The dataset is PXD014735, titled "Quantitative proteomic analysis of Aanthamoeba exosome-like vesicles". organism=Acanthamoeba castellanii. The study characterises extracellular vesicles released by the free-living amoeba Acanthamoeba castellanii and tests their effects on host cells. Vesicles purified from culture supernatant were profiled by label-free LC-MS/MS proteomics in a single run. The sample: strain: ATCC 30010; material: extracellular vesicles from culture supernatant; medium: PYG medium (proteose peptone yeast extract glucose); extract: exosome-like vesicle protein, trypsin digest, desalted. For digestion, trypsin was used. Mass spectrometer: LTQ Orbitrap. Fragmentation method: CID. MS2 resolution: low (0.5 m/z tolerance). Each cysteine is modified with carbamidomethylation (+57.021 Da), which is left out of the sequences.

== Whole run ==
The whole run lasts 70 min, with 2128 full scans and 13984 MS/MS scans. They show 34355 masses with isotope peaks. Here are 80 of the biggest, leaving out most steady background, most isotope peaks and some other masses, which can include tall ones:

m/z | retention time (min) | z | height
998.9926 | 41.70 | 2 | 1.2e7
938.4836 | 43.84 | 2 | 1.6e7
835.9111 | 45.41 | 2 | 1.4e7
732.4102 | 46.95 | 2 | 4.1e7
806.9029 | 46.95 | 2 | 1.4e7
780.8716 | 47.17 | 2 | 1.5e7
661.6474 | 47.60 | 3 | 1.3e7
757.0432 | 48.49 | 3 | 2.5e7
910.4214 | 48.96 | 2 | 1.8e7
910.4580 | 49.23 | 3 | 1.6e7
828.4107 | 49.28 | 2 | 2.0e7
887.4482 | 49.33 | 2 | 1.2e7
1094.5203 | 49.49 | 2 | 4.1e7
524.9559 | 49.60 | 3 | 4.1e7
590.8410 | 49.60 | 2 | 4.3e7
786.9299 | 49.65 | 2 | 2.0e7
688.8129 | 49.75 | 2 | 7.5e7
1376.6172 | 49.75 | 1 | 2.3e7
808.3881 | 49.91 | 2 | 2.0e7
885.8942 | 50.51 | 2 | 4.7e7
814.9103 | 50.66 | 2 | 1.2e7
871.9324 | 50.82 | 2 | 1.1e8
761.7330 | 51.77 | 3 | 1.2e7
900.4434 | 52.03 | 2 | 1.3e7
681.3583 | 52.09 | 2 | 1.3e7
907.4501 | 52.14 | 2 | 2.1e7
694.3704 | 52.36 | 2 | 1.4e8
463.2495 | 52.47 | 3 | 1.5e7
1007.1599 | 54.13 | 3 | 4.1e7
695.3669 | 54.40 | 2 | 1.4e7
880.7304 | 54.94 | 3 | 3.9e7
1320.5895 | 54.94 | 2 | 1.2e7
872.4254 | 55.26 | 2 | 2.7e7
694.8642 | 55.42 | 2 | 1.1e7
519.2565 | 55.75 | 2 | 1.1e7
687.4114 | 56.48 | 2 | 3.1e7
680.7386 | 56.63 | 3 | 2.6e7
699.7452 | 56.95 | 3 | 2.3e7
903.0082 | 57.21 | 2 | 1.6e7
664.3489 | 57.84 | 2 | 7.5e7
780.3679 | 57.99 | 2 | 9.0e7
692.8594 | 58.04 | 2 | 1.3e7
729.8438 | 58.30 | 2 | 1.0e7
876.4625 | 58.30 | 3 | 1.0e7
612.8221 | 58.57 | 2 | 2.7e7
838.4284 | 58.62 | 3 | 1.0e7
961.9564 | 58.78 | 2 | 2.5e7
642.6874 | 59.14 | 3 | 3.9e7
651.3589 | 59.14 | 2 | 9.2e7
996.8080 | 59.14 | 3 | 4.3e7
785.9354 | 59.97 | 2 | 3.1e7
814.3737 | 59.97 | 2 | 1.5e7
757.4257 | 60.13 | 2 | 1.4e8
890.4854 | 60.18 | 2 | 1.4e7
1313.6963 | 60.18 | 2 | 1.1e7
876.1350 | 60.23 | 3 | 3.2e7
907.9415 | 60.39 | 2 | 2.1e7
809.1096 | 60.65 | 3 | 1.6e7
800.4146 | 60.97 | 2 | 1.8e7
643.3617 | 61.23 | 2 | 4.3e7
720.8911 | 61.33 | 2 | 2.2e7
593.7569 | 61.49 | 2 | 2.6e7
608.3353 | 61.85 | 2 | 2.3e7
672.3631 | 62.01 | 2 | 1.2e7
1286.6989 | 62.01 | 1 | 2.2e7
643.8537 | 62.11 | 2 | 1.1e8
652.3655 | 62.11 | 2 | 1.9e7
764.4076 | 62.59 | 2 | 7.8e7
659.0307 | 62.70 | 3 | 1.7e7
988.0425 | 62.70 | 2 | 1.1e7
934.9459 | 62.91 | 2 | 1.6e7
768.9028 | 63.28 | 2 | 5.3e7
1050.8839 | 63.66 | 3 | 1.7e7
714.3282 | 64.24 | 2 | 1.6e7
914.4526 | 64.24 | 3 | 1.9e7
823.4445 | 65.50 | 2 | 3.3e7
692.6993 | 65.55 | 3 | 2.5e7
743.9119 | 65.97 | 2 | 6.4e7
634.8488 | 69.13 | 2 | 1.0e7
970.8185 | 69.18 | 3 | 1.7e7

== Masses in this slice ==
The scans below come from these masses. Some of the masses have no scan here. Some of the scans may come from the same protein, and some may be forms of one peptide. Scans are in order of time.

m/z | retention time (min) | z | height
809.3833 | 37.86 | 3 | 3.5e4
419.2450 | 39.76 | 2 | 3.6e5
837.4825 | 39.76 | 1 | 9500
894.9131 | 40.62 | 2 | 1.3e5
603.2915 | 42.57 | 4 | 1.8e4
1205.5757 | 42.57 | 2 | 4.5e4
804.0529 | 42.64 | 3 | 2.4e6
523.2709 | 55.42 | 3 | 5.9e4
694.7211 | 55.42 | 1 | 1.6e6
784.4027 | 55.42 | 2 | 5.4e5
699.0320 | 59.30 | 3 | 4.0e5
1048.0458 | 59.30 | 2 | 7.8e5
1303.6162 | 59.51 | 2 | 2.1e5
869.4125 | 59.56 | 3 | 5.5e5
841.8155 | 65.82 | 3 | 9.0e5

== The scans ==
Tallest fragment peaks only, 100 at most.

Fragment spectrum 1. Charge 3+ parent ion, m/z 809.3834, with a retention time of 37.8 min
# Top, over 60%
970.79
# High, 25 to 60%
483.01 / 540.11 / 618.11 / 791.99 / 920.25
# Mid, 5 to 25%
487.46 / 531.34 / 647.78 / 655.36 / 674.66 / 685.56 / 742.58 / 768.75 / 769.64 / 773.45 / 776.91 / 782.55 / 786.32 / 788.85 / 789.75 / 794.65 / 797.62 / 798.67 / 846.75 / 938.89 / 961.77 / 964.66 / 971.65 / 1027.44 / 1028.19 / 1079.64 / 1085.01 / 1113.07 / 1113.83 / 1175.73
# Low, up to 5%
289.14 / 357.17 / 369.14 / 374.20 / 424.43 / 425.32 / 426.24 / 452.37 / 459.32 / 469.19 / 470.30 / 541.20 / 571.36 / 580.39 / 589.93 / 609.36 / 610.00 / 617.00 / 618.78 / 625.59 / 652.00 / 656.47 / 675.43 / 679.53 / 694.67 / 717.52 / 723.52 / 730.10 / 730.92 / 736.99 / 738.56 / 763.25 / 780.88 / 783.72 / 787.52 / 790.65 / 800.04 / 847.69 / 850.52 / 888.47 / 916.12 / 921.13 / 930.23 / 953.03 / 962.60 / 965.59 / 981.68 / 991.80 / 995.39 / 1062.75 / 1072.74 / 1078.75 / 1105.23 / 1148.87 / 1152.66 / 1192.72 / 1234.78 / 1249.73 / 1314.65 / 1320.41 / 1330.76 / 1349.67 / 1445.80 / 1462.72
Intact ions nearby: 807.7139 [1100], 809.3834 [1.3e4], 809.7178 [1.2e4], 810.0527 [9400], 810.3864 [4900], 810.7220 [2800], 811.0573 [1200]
Candidates, best first:
- SNGDITM(+15.99)DTQLGVNPVIDNHGGR (0.99)
Fragment matches:
* 289.14 = y3+
* 374.20 = b4+
* 470.30 = b5-NH3+
* 483.01 = y9++
* 540.11 = y10++ or y5+
* 571.36 = b6-NH3+
* 618.11 = y12++
* 647.78 = y18+++
* 655.36 = y6+
* 656.47 = y6+ M+1
* 674.66 = y13++
* 738.56 = y14++
* 742.58 = y21+++
* 768.75 = y7+
* 769.64 = y7+ M+1
* 788.85 = y15++
* 846.75 = y16++
* 920.25 = y17++
* 964.66 = y9+
* 965.59 = y9+ M+1
* 970.79 = y18++
* 1027.44 = y19++
* 1078.75 = y10+
* 1079.64 = b10+
* 1085.01 = y20++
* 1113.07 = y21++
* 1192.72 = b11+
* 1234.78 = y12+
* 1249.73 = b12+
* 1462.72 = b14+

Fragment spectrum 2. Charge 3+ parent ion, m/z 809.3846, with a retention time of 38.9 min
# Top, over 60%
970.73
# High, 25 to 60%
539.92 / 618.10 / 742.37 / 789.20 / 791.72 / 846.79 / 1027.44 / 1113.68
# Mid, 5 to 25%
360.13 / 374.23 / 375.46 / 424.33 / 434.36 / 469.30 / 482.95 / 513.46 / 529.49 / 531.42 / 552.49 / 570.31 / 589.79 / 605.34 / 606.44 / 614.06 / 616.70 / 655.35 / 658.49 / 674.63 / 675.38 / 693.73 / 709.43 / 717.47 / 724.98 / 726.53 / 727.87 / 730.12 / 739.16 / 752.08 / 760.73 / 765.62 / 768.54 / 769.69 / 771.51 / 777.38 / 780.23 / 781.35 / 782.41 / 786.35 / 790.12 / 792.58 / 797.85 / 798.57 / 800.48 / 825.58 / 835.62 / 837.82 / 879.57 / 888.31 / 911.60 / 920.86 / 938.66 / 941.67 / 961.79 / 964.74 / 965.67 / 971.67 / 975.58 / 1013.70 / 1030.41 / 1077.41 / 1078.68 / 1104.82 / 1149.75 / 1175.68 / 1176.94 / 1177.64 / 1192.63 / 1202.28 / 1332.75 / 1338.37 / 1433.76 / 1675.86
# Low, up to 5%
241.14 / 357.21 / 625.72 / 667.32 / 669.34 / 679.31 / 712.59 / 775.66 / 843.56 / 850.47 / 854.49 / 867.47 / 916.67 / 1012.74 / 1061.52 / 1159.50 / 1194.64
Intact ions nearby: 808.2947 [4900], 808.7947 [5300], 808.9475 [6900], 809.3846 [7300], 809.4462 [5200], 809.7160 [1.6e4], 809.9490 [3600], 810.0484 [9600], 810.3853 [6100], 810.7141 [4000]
The same precursor as scan 1. The peaks in common include that scan's y10+, y12++, y13++, y15++, y16++, y18++, y19++ and y21+++.
Candidates, best first:
- SNGDITM(+15.99)DTQLGVNPVIDNHGGR (0.99)
Fragment matches:
* 241.14 = b3-H2O+
* 357.21 = b4-NH3+
* 374.23 = b4+
* 434.36 = y8++
* 469.30 = b5-H2O+
* 482.95 = y9++
* 539.92 = y10++
* 570.31 = b6-H2O+
* 618.10 = y12++
* 655.35 = y6+
* 674.63 = y13++
* 742.37 = y21+++
* 768.54 = y7+
* 769.69 = y7+ M+1
* 771.51 = b15-H2O++
* 780.23 = y15-H2O++ or b15++
* 789.20 = y15++
* 837.82 = y16-H2O++
* 846.79 = y16++
* 850.47 = b8+
* 867.47 = y8+
* 964.74 = y9+
* 965.67 = y9+ M+1
* 970.73 = y18++
* 1027.44 = y19++
* 1078.68 = y10+
* 1177.64 = y11+
* 1192.63 = b11+

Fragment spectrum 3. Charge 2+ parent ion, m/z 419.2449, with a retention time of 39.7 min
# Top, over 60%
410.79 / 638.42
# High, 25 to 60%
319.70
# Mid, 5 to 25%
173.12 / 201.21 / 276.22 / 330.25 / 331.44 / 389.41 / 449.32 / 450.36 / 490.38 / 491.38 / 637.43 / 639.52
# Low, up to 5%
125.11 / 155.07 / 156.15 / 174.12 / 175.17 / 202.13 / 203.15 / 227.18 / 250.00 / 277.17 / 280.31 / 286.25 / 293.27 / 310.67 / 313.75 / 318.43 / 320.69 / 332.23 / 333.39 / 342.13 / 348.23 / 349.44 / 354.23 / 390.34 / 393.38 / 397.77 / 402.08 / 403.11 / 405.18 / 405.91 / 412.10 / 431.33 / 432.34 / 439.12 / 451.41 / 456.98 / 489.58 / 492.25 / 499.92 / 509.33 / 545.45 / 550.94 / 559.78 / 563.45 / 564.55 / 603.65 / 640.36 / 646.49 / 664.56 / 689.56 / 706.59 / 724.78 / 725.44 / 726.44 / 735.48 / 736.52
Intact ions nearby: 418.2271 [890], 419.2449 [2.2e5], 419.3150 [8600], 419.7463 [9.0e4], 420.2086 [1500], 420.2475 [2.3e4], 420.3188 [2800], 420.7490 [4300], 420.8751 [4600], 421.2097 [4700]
Candidates, best first:
- LSFTITR (0.98)
Fragment matches:
* 173.12 = a2+
* 201.21 = b2+
* 276.22 = y2+
* 330.25 = b3-H2O+
* 348.23 = b3+
* 389.41 = y3+
* 390.34 = y3+ M+1
* 449.32 = b4+
* 490.38 = y4+
* 637.43 = y5+

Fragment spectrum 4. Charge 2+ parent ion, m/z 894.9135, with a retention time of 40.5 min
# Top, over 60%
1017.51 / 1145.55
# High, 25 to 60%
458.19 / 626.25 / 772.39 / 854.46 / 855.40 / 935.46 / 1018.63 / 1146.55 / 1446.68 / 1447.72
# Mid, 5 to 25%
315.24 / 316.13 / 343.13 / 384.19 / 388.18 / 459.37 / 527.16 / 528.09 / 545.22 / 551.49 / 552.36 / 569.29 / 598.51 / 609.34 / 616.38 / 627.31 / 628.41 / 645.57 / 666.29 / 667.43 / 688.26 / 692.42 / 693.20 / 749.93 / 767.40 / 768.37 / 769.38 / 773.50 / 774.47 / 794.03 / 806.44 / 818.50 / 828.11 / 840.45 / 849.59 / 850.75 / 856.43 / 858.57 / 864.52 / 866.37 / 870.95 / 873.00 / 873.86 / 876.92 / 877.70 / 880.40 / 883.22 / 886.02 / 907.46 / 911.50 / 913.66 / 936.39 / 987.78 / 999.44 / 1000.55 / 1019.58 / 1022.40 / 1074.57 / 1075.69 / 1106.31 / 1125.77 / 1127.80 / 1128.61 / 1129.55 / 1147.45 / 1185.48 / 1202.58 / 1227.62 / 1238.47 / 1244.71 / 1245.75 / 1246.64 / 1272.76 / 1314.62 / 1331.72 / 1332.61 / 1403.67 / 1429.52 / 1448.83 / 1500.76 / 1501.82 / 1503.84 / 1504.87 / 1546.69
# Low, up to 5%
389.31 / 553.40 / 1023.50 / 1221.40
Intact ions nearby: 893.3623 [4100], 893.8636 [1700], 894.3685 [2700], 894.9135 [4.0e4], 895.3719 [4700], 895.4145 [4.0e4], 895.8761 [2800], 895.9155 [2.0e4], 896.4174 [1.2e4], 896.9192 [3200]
Candidates, best first: unassigned

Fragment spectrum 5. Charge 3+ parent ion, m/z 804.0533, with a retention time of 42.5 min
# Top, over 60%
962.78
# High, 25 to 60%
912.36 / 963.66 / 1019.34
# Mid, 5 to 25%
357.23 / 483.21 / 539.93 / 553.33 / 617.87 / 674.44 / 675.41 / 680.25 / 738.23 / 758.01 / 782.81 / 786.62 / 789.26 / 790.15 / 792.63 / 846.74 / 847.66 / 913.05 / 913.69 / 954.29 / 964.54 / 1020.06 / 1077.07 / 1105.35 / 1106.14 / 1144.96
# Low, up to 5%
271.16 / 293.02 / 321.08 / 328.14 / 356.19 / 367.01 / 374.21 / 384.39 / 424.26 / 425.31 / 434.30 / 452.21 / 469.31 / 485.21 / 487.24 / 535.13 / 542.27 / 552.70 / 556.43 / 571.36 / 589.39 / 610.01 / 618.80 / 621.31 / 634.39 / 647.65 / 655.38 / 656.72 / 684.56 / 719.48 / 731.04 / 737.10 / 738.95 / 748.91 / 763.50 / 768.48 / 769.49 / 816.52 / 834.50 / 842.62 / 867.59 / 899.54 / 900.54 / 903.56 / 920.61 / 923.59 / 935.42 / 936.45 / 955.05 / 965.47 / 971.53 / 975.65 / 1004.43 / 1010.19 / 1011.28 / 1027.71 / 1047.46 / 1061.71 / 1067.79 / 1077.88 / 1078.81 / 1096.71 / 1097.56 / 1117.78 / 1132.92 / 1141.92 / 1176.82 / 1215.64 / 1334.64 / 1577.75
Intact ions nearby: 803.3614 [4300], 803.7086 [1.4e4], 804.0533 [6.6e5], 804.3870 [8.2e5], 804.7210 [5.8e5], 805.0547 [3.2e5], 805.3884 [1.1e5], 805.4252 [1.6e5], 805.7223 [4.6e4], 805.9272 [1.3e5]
Relative to scan 1, this peptide measures about 15.99 Da lighter. The peaks in common include that scan's b4+, y6+, y7+, y12++, y13++ and y16++. Moved by the same mass, divided by the ion's charge: scan 1's y17++ to 912.36, y18++ to 962.78, y19++ to 1019.34, y21++ to 1105.35.
Candidates, best first:
- SNGDITMDTQLGVNPVIDNHGGR (0.99)
Fragment matches:
* 356.19 = b4-H2O+
* 374.21 = b4+
* 434.30 = y8++
* 487.24 = b5+
* 617.87 = y12++
* 655.38 = y6+
* 674.44 = y13++
* 763.50 = b15-H2O++
* 768.48 = y7+
* 834.50 = b8+
* 846.74 = y16++
* 912.36 = y17++
* 962.78 = y18++
* 1019.34 = y19++
* 1105.35 = y21++

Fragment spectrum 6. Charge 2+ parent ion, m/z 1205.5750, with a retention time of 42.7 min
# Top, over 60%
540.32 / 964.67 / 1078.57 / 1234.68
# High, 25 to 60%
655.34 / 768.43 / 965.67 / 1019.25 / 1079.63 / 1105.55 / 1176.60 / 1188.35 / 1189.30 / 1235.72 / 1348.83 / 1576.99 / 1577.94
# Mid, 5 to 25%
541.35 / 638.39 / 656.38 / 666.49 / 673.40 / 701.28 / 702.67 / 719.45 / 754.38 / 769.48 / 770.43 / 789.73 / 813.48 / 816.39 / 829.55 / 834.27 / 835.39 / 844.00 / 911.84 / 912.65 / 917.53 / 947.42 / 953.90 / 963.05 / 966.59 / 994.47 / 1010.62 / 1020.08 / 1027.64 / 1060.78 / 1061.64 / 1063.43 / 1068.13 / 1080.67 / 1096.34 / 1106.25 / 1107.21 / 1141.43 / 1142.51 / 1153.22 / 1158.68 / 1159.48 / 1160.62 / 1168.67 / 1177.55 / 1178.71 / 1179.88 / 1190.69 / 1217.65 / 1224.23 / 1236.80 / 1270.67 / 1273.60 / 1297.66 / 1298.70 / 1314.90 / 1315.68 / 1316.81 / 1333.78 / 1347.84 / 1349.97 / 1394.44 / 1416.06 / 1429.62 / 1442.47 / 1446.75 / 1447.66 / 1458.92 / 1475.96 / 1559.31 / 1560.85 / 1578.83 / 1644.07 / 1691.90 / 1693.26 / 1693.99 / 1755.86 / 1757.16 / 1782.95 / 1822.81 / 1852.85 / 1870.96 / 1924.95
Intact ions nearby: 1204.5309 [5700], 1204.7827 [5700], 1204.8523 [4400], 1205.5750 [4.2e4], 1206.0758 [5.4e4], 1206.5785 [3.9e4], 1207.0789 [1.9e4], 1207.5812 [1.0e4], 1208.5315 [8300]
The same neutral mass as scan 5, in a different charge state and at about the same time. Recurring here: scan 5's b8+, y6+, y7+ and y19++.
Candidates, best first:
- SNGDITMDTQLGVNPVIDNHGGR (0.99)
Fragment matches:
* 540.32 = y5+
* 541.35 = y5+ M+1
* 638.39 = y6-NH3+
* 655.34 = y6+
* 656.38 = y6+ M+1
* 701.28 = b7-H2O+
* 719.45 = b7+
* 768.43 = y7+
* 769.48 = y7+ M+1
* 816.39 = b8-H2O+
* 834.27 = b8+
* 835.39 = b8+ M+1
* 917.53 = b9-H2O+
* 947.42 = y9-NH3+
* 964.67 = y9+
* 965.67 = y9+ M+1
* 1019.25 = y19++
* 1061.64 = y10-NH3+ or b20++
* 1063.43 = b10+
* 1078.57 = y10+
* 1079.63 = y10+ M+1
* 1159.48 = b11-NH3+
* 1176.60 = b11+
* 1177.55 = b11+ M+1
* 1217.65 = y12-NH3+
* 1234.68 = y12+
* 1235.72 = y12+ M+1
* 1315.68 = b13-NH3+
* 1316.81 = b13-NH3+ M+1
* 1347.84 = y13+
* 1429.62 = b14-NH3+
* 1446.75 = b14+
* 1447.66 = b14+ M+1
* 1475.96 = y14+
* 1576.99 = y15+
* 1577.94 = y15+ M+1
* 1691.90 = y16+
* 1755.86 = b17+
* 1822.81 = y17+
* 1852.85 = b18-H2O+
* 1870.96 = b18+

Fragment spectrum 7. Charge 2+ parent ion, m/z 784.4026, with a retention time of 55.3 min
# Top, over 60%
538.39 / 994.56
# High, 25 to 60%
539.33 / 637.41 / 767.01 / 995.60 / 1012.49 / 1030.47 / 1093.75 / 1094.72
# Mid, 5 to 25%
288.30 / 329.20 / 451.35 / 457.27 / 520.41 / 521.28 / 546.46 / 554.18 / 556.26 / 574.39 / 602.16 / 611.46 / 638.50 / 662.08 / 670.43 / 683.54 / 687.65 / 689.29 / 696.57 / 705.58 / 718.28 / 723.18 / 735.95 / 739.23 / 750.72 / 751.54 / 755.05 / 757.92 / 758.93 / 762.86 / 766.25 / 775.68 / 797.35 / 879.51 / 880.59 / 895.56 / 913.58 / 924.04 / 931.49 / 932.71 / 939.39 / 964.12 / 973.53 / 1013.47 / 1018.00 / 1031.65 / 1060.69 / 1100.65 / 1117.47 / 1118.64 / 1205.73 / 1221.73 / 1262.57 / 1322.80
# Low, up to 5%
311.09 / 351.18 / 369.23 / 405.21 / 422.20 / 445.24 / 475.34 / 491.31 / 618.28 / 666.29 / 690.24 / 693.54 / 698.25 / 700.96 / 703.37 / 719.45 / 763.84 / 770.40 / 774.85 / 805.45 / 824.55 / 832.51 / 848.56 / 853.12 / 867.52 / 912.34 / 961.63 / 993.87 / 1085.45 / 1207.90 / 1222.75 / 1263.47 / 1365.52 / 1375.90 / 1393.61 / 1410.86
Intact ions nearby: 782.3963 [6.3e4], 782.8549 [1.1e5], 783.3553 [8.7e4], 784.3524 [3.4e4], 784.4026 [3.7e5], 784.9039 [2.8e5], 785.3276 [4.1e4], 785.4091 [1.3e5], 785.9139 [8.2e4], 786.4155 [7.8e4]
Candidates, best first:
- SASTQVDELVSYLR (0.99)
Fragment matches:
* 288.30 = y2+
* 329.20 = b4-H2O+
* 451.35 = y3+
* 457.27 = b5-H2O+
* 475.34 = b5+
* 520.41 = y4-H2O+
* 538.39 = y4+
* 539.33 = y4+ M+1
* 556.26 = b6-H2O+
* 574.39 = b6+
* 637.41 = y5+
* 638.50 = y5+ M+1
* 662.08 = y11++
* 689.29 = b7+
* 690.24 = b7+ M+1
* 696.57 = y12-H2O++
* 705.58 = y12++
* 775.68 = parent-H2O++
* 879.51 = y7+
* 931.49 = b9+
* 994.56 = y8+
* 995.60 = y8+ M+1
* 1012.49 = b10-H2O+
* 1030.47 = b10+
* 1031.65 = b10+ M+1
* 1093.75 = y9+
* 1094.72 = y9+ M+1
* 1100.65 = b11-NH3+
* 1117.47 = b11+
* 1118.64 = b11+ M+1
* 1221.73 = y10+
* 1222.75 = y10+ M+1
* 1262.57 = b12-H2O+
* 1263.47 = b12-H2O+ M+1
* 1322.80 = y11+

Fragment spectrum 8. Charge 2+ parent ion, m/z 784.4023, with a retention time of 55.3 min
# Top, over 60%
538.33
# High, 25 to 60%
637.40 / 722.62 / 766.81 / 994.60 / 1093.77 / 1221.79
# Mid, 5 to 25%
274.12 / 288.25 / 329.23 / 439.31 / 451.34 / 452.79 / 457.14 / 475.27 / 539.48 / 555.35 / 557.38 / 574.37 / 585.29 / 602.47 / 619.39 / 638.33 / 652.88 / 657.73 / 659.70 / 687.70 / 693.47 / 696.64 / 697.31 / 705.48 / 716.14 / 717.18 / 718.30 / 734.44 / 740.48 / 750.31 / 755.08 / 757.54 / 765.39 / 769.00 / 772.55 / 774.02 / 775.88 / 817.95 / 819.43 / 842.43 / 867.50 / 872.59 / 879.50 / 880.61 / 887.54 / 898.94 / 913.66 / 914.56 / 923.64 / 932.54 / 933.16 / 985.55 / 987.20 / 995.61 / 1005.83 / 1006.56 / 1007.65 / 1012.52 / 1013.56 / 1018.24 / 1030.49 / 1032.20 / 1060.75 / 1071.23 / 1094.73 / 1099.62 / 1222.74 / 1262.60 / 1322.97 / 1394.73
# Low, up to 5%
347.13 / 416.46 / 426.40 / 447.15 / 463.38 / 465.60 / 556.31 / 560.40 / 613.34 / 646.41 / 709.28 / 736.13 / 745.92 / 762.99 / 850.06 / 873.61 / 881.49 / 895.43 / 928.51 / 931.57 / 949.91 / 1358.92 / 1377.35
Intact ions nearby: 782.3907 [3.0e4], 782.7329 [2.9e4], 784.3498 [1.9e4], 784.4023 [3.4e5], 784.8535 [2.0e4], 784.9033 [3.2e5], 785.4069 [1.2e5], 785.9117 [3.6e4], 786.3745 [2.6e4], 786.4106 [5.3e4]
Same precursor as scan 7 and at about the same time. Shared peaks include scan 7's y3+, y4+, y5+, y7+, y8+, y9+, y10+ and y12++.
Candidates, best first:
- SASTQVDELVSYLR (0.99)
Fragment matches:
* 288.25 = y2+
* 329.23 = b4-H2O+
* 347.13 = b4+
* 451.34 = y3+
* 475.27 = b5+
* 538.33 = y4+
* 539.48 = y4+ M+1
* 557.38 = b6-NH3+
* 574.37 = b6+
* 619.39 = y5-H2O+
* 637.40 = y5+
* 638.33 = y5+ M+1
* 652.88 = y11-H2O++
* 705.48 = y12++
* 879.50 = y7+
* 931.57 = b9+
* 994.60 = y8+
* 995.61 = y8+ M+1
* 1012.52 = b10-H2O+
* 1030.49 = b10+
* 1093.77 = y9+
* 1094.73 = y9+ M+1
* 1099.62 = b11-H2O+
* 1221.79 = y10+
* 1222.74 = y10+ M+1
* 1262.60 = b12-H2O+

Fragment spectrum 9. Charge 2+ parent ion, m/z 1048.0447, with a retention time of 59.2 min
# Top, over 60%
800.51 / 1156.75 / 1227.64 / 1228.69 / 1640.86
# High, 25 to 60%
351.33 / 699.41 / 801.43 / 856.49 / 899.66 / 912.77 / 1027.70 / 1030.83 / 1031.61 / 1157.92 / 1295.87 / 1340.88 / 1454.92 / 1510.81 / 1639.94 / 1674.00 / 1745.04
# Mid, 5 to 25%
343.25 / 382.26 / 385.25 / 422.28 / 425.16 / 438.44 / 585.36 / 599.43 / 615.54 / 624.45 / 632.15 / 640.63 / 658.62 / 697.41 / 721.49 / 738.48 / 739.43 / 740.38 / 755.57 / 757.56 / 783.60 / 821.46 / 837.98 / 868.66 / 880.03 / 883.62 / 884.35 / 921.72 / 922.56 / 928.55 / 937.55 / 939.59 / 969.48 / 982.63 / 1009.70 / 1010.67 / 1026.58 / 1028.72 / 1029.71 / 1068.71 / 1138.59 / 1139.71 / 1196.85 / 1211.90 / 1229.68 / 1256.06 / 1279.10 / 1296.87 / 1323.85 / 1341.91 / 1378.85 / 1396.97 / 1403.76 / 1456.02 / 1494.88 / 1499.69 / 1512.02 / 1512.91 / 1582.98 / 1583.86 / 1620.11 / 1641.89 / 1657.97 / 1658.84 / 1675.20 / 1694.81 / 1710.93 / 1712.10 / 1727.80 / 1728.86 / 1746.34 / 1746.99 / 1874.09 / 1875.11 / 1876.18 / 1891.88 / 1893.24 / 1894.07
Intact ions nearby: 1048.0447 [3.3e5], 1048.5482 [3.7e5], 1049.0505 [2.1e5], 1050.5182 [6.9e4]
Candidates, best first:
- SALIAGQNLAEQVTNYAFGK (0.99)
Fragment matches:
* 351.33 = y3+
* 385.25 = b4+
* 422.28 = y4+
* 438.44 = b5-H2O+
* 585.36 = y5+
* 624.45 = b7-NH3+
* 699.41 = y6+
* 738.48 = b8-NH3+
* 755.57 = b8+
* 800.51 = y7+
* 801.43 = y7+ M+1
* 868.66 = b9+
* 899.66 = y8+
* 912.77 = y17++
* 921.72 = b10-H2O+
* 922.56 = b10-H2O+ M+1
* 939.59 = b10+
* 1009.70 = y9-H2O+
* 1010.67 = y9-NH3+
* 1027.70 = y9+
* 1028.72 = y9+ M+1
* 1068.71 = b11+
* 1139.71 = y10-NH3+
* 1156.75 = y10+
* 1157.92 = y10+ M+1
* 1196.85 = b12+
* 1227.64 = y11+
* 1295.87 = b13+
* 1296.87 = b13+ M+1
* 1323.85 = y12-NH3+
* 1340.88 = y12+
* 1341.91 = y12+ M+1
* 1378.85 = b14-H2O+
* 1396.97 = b14+
* 1454.92 = y13+
* 1456.02 = y13+ M+1
* 1510.81 = b15+
* 1582.98 = y14+
* 1639.94 = y15+
* 1674.00 = b16+
* 1675.20 = b16+ M+1
* 1710.93 = y16+
* 1712.10 = y16+ M+1
* 1745.04 = b17+
* 1874.09 = b18-H2O+

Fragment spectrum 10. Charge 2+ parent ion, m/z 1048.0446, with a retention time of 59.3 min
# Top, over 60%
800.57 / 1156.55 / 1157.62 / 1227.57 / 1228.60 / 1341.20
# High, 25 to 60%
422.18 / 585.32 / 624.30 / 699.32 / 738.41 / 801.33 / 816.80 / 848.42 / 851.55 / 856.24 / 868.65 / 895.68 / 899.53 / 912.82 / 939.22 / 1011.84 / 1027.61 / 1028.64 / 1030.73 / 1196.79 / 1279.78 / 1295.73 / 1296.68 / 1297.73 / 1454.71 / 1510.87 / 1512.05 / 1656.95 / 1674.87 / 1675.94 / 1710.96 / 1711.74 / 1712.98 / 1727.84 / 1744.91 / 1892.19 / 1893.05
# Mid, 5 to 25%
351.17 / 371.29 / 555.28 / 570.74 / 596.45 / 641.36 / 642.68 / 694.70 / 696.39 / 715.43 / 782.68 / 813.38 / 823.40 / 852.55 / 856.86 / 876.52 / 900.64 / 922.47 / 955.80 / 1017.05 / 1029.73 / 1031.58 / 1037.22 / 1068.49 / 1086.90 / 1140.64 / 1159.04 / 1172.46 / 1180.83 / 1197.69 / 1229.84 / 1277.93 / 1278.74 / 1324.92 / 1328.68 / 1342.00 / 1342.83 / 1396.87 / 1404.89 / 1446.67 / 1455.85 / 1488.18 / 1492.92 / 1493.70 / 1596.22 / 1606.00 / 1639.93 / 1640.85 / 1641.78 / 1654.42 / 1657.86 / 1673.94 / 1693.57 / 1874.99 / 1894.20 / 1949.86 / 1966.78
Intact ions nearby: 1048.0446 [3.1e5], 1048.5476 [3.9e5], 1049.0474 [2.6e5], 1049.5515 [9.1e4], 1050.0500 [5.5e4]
The same precursor as scan 9 and at about the same time. The peaks in common include that scan's y8+, y9+, y10+, y11+, y13+, y15+, y16+ and y17++.
Candidates, best first:
- SALIAGQNLAEQVTNYAFGK (0.99)
Fragment matches:
* 351.17 = y3+
* 422.18 = y4+
* 585.32 = y5+
* 624.30 = b7-NH3+
* 641.36 = b7+
* 699.32 = y6+
* 738.41 = b8-NH3+
* 800.57 = y7+
* 851.55 = b9-NH3+
* 852.55 = b9-NH3+ M+1
* 856.24 = y16++
* 868.65 = b9+
* 899.53 = y8+
* 900.64 = y8+ M+1
* 912.82 = y17++
* 922.47 = b10-NH3+
* 1027.61 = y9+
* 1068.49 = b11+
* 1156.55 = y10+
* 1157.62 = y10+ M+1
* 1196.79 = b12+
* 1197.69 = b12+ M+1
* 1227.57 = y11+
* 1228.60 = y11+ M+1
* 1278.74 = b13-NH3+
* 1295.73 = b13+
* 1296.68 = b13+ M+1
* 1396.87 = b14+
* 1454.71 = y13+
* 1455.85 = y13+ M+1
* 1510.87 = b15+
* 1512.05 = b15+ M+1
* 1639.93 = y15+
* 1673.94 = b16+
* 1710.96 = y16+
* 1727.84 = b17-NH3+
* 1744.91 = b17+
* 1874.99 = b18-NH3+

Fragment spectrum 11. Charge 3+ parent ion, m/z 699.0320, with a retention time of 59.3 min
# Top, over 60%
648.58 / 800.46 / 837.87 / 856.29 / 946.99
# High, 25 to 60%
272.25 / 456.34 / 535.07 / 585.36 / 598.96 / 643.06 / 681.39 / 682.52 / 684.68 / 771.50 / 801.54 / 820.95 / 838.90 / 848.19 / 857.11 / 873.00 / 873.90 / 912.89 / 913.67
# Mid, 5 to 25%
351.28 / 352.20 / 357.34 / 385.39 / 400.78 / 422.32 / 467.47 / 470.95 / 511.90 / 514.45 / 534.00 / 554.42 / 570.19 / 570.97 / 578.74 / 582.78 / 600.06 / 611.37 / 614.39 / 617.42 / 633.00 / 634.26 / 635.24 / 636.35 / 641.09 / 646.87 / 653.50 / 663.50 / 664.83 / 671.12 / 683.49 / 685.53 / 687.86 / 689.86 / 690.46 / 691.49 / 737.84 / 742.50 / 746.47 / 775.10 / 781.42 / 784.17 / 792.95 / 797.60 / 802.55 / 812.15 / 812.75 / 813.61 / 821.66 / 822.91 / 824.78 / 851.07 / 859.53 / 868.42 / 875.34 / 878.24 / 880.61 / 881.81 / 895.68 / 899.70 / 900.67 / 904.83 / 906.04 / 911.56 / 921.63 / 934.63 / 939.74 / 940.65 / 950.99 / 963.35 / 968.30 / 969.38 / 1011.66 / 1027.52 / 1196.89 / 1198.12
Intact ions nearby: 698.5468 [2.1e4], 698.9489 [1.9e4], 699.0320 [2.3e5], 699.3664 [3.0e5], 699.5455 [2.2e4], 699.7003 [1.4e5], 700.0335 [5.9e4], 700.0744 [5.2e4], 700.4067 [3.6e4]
The same neutral mass as scan 10, at another charge and at about the same time. The peaks in common include scan 10's y3+, y4+, y5+, y7+, y8+, y9+, y16++ and y17++.
Candidates, best first:
- SALIAGQNLAEQVTNYAFGK (0.99)
Fragment matches:
* 272.25 = b3+
* 351.28 = y3+
* 385.39 = b4+
* 422.32 = y4+
* 456.34 = b5+
* 535.07 = b11++
* 578.74 = y10++
* 585.36 = y5+
* 598.96 = b12++
* 614.39 = y11++
* 648.58 = b13++
* 671.12 = y12++
* 681.39 = y6-H2O+
* 800.46 = y7+
* 801.54 = y7+ M+1
* 837.87 = b16++
* 856.29 = y16++
* 868.42 = b9+
* 873.00 = b17++
* 899.70 = y8+
* 912.89 = y17++
* 969.38 = y18++
* 1027.52 = y9+

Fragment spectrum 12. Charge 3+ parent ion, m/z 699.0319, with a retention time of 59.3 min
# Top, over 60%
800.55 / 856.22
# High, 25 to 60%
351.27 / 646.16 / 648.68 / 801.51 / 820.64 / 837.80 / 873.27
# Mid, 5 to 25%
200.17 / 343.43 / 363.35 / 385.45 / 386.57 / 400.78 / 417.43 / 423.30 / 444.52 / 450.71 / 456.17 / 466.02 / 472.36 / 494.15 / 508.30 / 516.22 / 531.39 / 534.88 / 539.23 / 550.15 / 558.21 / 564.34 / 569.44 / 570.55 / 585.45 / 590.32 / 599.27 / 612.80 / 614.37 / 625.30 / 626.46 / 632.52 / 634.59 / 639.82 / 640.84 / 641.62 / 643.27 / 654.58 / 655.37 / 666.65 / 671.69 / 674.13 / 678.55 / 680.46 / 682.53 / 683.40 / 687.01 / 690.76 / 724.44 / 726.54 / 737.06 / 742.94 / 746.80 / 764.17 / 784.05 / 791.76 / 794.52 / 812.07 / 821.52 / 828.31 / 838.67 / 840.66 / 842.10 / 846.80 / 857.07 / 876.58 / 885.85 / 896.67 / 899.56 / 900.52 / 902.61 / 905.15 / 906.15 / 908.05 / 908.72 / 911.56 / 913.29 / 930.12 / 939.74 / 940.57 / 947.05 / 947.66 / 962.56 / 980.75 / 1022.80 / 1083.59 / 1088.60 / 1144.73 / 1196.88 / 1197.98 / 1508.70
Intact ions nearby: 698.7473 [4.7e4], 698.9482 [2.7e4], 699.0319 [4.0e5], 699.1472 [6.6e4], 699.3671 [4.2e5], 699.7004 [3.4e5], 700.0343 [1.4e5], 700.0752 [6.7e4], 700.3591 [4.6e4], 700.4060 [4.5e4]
Same precursor as scan 11 and at about the same time. Shared peaks include that scan's b16++, b17++, y3+, y5+, y7+, y8+, y11++ and y16++.
Candidates, best first:
- SALIAGQNLAEQVTNYAFGK (0.99)
Fragment matches:
* 351.27 = y3+
* 385.45 = b4+
* 400.78 = y7++
* 456.17 = b5+
* 534.88 = b11++
* 585.45 = y5+
* 599.27 = b12++
* 614.37 = y11++
* 648.68 = b13++
* 800.55 = y7+
* 801.51 = y7+ M+1
* 820.64 = y15++
* 837.80 = b16++
* 856.22 = y16++
* 873.27 = b17++
* 899.56 = y8+
* 939.74 = b10+
* 1196.88 = b12+

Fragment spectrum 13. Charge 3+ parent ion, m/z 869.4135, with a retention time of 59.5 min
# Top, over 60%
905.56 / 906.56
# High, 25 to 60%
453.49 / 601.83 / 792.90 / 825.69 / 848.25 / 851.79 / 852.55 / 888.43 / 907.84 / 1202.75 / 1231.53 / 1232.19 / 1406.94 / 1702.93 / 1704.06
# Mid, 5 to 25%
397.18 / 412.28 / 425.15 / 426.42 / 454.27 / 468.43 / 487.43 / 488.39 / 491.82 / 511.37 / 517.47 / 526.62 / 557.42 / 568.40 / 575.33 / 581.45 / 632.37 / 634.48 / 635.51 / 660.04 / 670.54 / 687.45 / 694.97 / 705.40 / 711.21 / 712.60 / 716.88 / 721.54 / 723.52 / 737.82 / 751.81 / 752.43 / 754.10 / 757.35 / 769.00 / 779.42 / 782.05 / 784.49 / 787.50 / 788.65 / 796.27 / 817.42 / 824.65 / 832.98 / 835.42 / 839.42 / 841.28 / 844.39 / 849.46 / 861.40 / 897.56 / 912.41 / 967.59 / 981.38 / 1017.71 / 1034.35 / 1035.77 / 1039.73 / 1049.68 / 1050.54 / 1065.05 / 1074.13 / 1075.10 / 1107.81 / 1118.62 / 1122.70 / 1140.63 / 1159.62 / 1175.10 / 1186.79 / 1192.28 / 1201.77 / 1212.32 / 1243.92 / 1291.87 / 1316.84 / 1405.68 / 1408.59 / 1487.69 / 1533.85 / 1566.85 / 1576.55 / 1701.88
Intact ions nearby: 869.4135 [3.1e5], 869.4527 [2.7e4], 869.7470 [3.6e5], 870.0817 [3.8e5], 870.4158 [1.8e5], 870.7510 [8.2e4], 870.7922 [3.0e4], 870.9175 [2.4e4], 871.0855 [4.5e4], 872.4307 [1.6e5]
Candidates, best first:
- TLFFCQDSQYDPAQPSFSNILK (0.90)
Fragment matches:
* 453.49 = y8++
* 487.43 = y4+
* 517.47 = y9++
* 557.42 = y5-NH3+
* 601.83 = y11++
* 721.54 = y6+
* 751.81 = b12++
* 779.42 = b6-H2O+
* 787.50 = b13++
* 848.25 = y15++
* 851.79 = b14++
* 888.43 = y8-NH3+
* 905.56 = y8+ or y16++
* 912.41 = b7+
* 981.38 = b8-H2O+
* 1049.68 = y18++
* 1201.77 = y11+
* 1316.84 = y12+
* 1405.68 = b11+
* 1701.88 = b14+

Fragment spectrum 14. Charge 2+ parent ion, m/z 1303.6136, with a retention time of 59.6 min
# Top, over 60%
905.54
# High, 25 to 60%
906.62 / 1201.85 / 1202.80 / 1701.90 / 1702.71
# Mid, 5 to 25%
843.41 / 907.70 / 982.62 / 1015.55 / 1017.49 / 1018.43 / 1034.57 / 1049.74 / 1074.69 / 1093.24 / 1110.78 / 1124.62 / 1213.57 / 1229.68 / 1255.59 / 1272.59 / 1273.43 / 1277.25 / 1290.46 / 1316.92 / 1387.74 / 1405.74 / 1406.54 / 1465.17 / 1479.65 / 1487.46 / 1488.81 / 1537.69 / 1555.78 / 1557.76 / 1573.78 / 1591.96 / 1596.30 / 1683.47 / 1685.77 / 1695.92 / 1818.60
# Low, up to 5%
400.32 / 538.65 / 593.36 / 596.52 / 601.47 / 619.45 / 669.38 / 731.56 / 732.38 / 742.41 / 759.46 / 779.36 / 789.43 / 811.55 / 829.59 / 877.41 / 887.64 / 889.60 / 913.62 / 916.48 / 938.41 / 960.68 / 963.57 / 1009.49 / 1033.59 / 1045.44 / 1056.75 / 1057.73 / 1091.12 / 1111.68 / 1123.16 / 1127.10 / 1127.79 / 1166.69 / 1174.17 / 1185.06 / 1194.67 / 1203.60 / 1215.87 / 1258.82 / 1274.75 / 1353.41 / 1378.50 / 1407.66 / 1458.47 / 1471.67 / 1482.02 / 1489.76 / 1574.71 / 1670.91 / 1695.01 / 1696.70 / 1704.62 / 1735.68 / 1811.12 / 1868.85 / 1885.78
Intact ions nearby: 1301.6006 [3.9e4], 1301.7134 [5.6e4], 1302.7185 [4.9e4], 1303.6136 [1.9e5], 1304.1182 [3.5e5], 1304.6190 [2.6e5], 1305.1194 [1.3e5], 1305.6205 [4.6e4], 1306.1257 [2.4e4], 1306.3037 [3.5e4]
Same neutral mass as scan 13, in a different charge state and at about the same time. Shared peaks include scan 13's b11+, b14+, y11+ and y12+.
Candidates, best first:
- TLFFCQDSQYDPAQPSFSNILK (0.90)
Fragment matches:
* 669.38 = b5+
* 779.36 = b6-H2O+
* 887.64 = y8-H2O+
* 905.54 = y8+
* 906.62 = y8+ M+1
* 982.62 = b8-NH3+
* 1033.59 = y9+
* 1110.78 = b9-NH3+
* 1111.68 = b9-NH3+ M+1
* 1127.79 = b9+
* 1201.85 = y11+
* 1272.59 = b10-H2O+
* 1273.43 = b10-NH3+
* 1290.46 = b10+
* 1316.92 = y12+
* 1387.74 = b11-H2O+
* 1405.74 = b11+
* 1555.78 = b13-H2O+
* 1573.78 = b13+
* 1574.71 = b13+ M+1
* 1695.01 = y15+
* 1701.90 = b14+
* 1702.71 = b14+ M+1
* 1868.85 = b16-NH3+

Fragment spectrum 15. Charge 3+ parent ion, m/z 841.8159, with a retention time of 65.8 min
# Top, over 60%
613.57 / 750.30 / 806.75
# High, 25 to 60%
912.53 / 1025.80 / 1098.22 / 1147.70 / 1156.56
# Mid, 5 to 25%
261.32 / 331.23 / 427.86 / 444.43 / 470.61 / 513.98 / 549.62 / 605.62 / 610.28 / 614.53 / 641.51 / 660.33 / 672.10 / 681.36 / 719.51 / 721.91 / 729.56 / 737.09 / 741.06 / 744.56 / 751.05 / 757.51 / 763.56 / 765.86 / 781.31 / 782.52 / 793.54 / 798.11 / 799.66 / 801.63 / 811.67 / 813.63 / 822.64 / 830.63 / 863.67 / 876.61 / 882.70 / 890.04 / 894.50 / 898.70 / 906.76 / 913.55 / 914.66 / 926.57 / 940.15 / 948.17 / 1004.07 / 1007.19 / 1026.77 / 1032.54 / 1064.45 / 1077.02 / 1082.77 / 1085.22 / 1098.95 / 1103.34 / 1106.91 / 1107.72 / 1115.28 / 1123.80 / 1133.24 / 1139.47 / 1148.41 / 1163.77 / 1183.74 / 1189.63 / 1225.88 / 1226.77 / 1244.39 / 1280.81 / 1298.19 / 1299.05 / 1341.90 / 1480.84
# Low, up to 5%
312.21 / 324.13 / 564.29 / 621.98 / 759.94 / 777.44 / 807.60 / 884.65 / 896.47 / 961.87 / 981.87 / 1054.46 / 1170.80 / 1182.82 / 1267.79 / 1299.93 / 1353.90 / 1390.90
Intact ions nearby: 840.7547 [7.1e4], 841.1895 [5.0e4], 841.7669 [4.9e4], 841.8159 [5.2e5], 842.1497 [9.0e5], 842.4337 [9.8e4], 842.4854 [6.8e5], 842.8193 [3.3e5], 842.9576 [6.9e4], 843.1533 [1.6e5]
Candidates, best first:
- VLVSTIDAILGTDPSQQEIVALLK (0.99)
Fragment matches:
* 444.43 = y4+
* 613.57 = b6+
* 614.53 = b6+ M+1
* 741.06 = y14-H2O++
* 750.30 = y14++
* 799.66 = b8+
* 806.75 = y15++
* 884.65 = a9+
* 898.70 = y17++
* 1025.80 = b10+
* 1026.77 = b10+ M+1
* 1082.77 = b11+
* 1106.91 = y21++
* 1123.80 = b22-H2O++
* 1156.56 = y22++
* 1183.74 = b12+
* 1189.63 = b23++
* 1225.88 = y11+
* 1226.77 = y11+ M+1

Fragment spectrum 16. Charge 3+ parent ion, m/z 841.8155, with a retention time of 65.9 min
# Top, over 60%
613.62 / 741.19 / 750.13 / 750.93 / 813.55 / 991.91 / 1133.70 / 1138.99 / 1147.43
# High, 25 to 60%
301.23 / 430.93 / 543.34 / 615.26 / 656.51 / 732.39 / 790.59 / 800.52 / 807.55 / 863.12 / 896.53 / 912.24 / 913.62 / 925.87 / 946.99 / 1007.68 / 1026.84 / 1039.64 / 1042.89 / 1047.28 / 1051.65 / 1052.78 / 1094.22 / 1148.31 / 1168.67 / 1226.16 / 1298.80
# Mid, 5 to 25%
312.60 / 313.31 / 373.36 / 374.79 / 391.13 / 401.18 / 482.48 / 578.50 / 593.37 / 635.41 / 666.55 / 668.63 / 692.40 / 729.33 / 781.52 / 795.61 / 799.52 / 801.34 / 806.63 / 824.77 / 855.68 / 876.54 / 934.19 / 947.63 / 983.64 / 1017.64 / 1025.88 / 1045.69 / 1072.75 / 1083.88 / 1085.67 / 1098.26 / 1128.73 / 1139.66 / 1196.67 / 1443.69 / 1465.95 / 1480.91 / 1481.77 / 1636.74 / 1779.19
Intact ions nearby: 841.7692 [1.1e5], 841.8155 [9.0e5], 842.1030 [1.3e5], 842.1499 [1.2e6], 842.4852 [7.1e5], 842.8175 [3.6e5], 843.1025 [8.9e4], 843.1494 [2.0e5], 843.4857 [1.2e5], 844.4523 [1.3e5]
The same precursor as scan 15 and at about the same time. The peaks in common include that scan's b8+, b10+, y14++ and y15++.
Candidates, best first:
- VLVSTIDAILGTDPSQQEIVALLK (0.90)
Fragment matches:
* 373.36 = y3+
* 482.48 = b5-H2O+
* 543.34 = y5+
* 613.62 = b6+ or y11++
* 656.51 = y6+
* 750.13 = y14++
* 781.52 = b8-H2O+
* 799.52 = b8+
* 806.63 = y15++
* 863.12 = y16++
* 913.62 = y8+
* 1007.68 = b10-H2O+
* 1025.88 = b10+
* 1128.73 = y10+
* 1298.80 = b13+

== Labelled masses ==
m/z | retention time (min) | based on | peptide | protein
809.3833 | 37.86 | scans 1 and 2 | SNGDITM(+15.99)DTQLGVNPVIDNHGGR | Uncharacterized protein (L8GI20)
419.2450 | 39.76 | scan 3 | LSFTITR | Uncharacterized protein (L8GI20)
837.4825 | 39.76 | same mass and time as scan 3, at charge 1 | LSFTITR | Uncharacterized protein (L8GI20)
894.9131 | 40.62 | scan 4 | unlabelled | -
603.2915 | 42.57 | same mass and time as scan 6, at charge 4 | SNGDITMDTQLGVNPVIDNHGGR | Uncharacterized protein (L8GI20)
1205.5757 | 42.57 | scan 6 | SNGDITMDTQLGVNPVIDNHGGR | Uncharacterized protein (L8GI20)
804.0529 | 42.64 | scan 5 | SNGDITMDTQLGVNPVIDNHGGR | Uncharacterized protein (L8GI20)
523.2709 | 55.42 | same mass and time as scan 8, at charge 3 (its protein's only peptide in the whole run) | SASTQVDELVSYLR | lysozyme (L8H880) (rests on one peptide)
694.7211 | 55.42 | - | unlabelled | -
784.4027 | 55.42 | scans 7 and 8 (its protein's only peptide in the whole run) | SASTQVDELVSYLR | lysozyme (L8H880) (rests on one peptide)
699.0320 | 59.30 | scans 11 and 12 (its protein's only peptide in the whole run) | SALIAGQNLAEQVTNYAFGK | Uncharacterized protein (L8GFU3) (rests on one peptide)
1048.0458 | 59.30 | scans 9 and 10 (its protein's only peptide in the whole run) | SALIAGQNLAEQVTNYAFGK | Uncharacterized protein (L8GFU3) (rests on one peptide)
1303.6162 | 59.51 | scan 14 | TLFFCQDSQYDPAQPSFSNILK | Uncharacterized protein (L8GI20)
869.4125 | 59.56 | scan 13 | TLFFCQDSQYDPAQPSFSNILK | Uncharacterized protein (L8GI20)
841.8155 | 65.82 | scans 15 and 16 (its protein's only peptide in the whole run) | VLVSTIDAILGTDPSQQEIVALLK | Aspartic proteinase (L8HJ51) (rests on one peptide)

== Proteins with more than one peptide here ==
- Scans 1, 2, 3, 5, 6, 13 and 14: 3 peptides of Uncharacterized protein (ACA1_023990, L8GI20). These scans cover residues 20-41 and 92-121 of its 163 residues.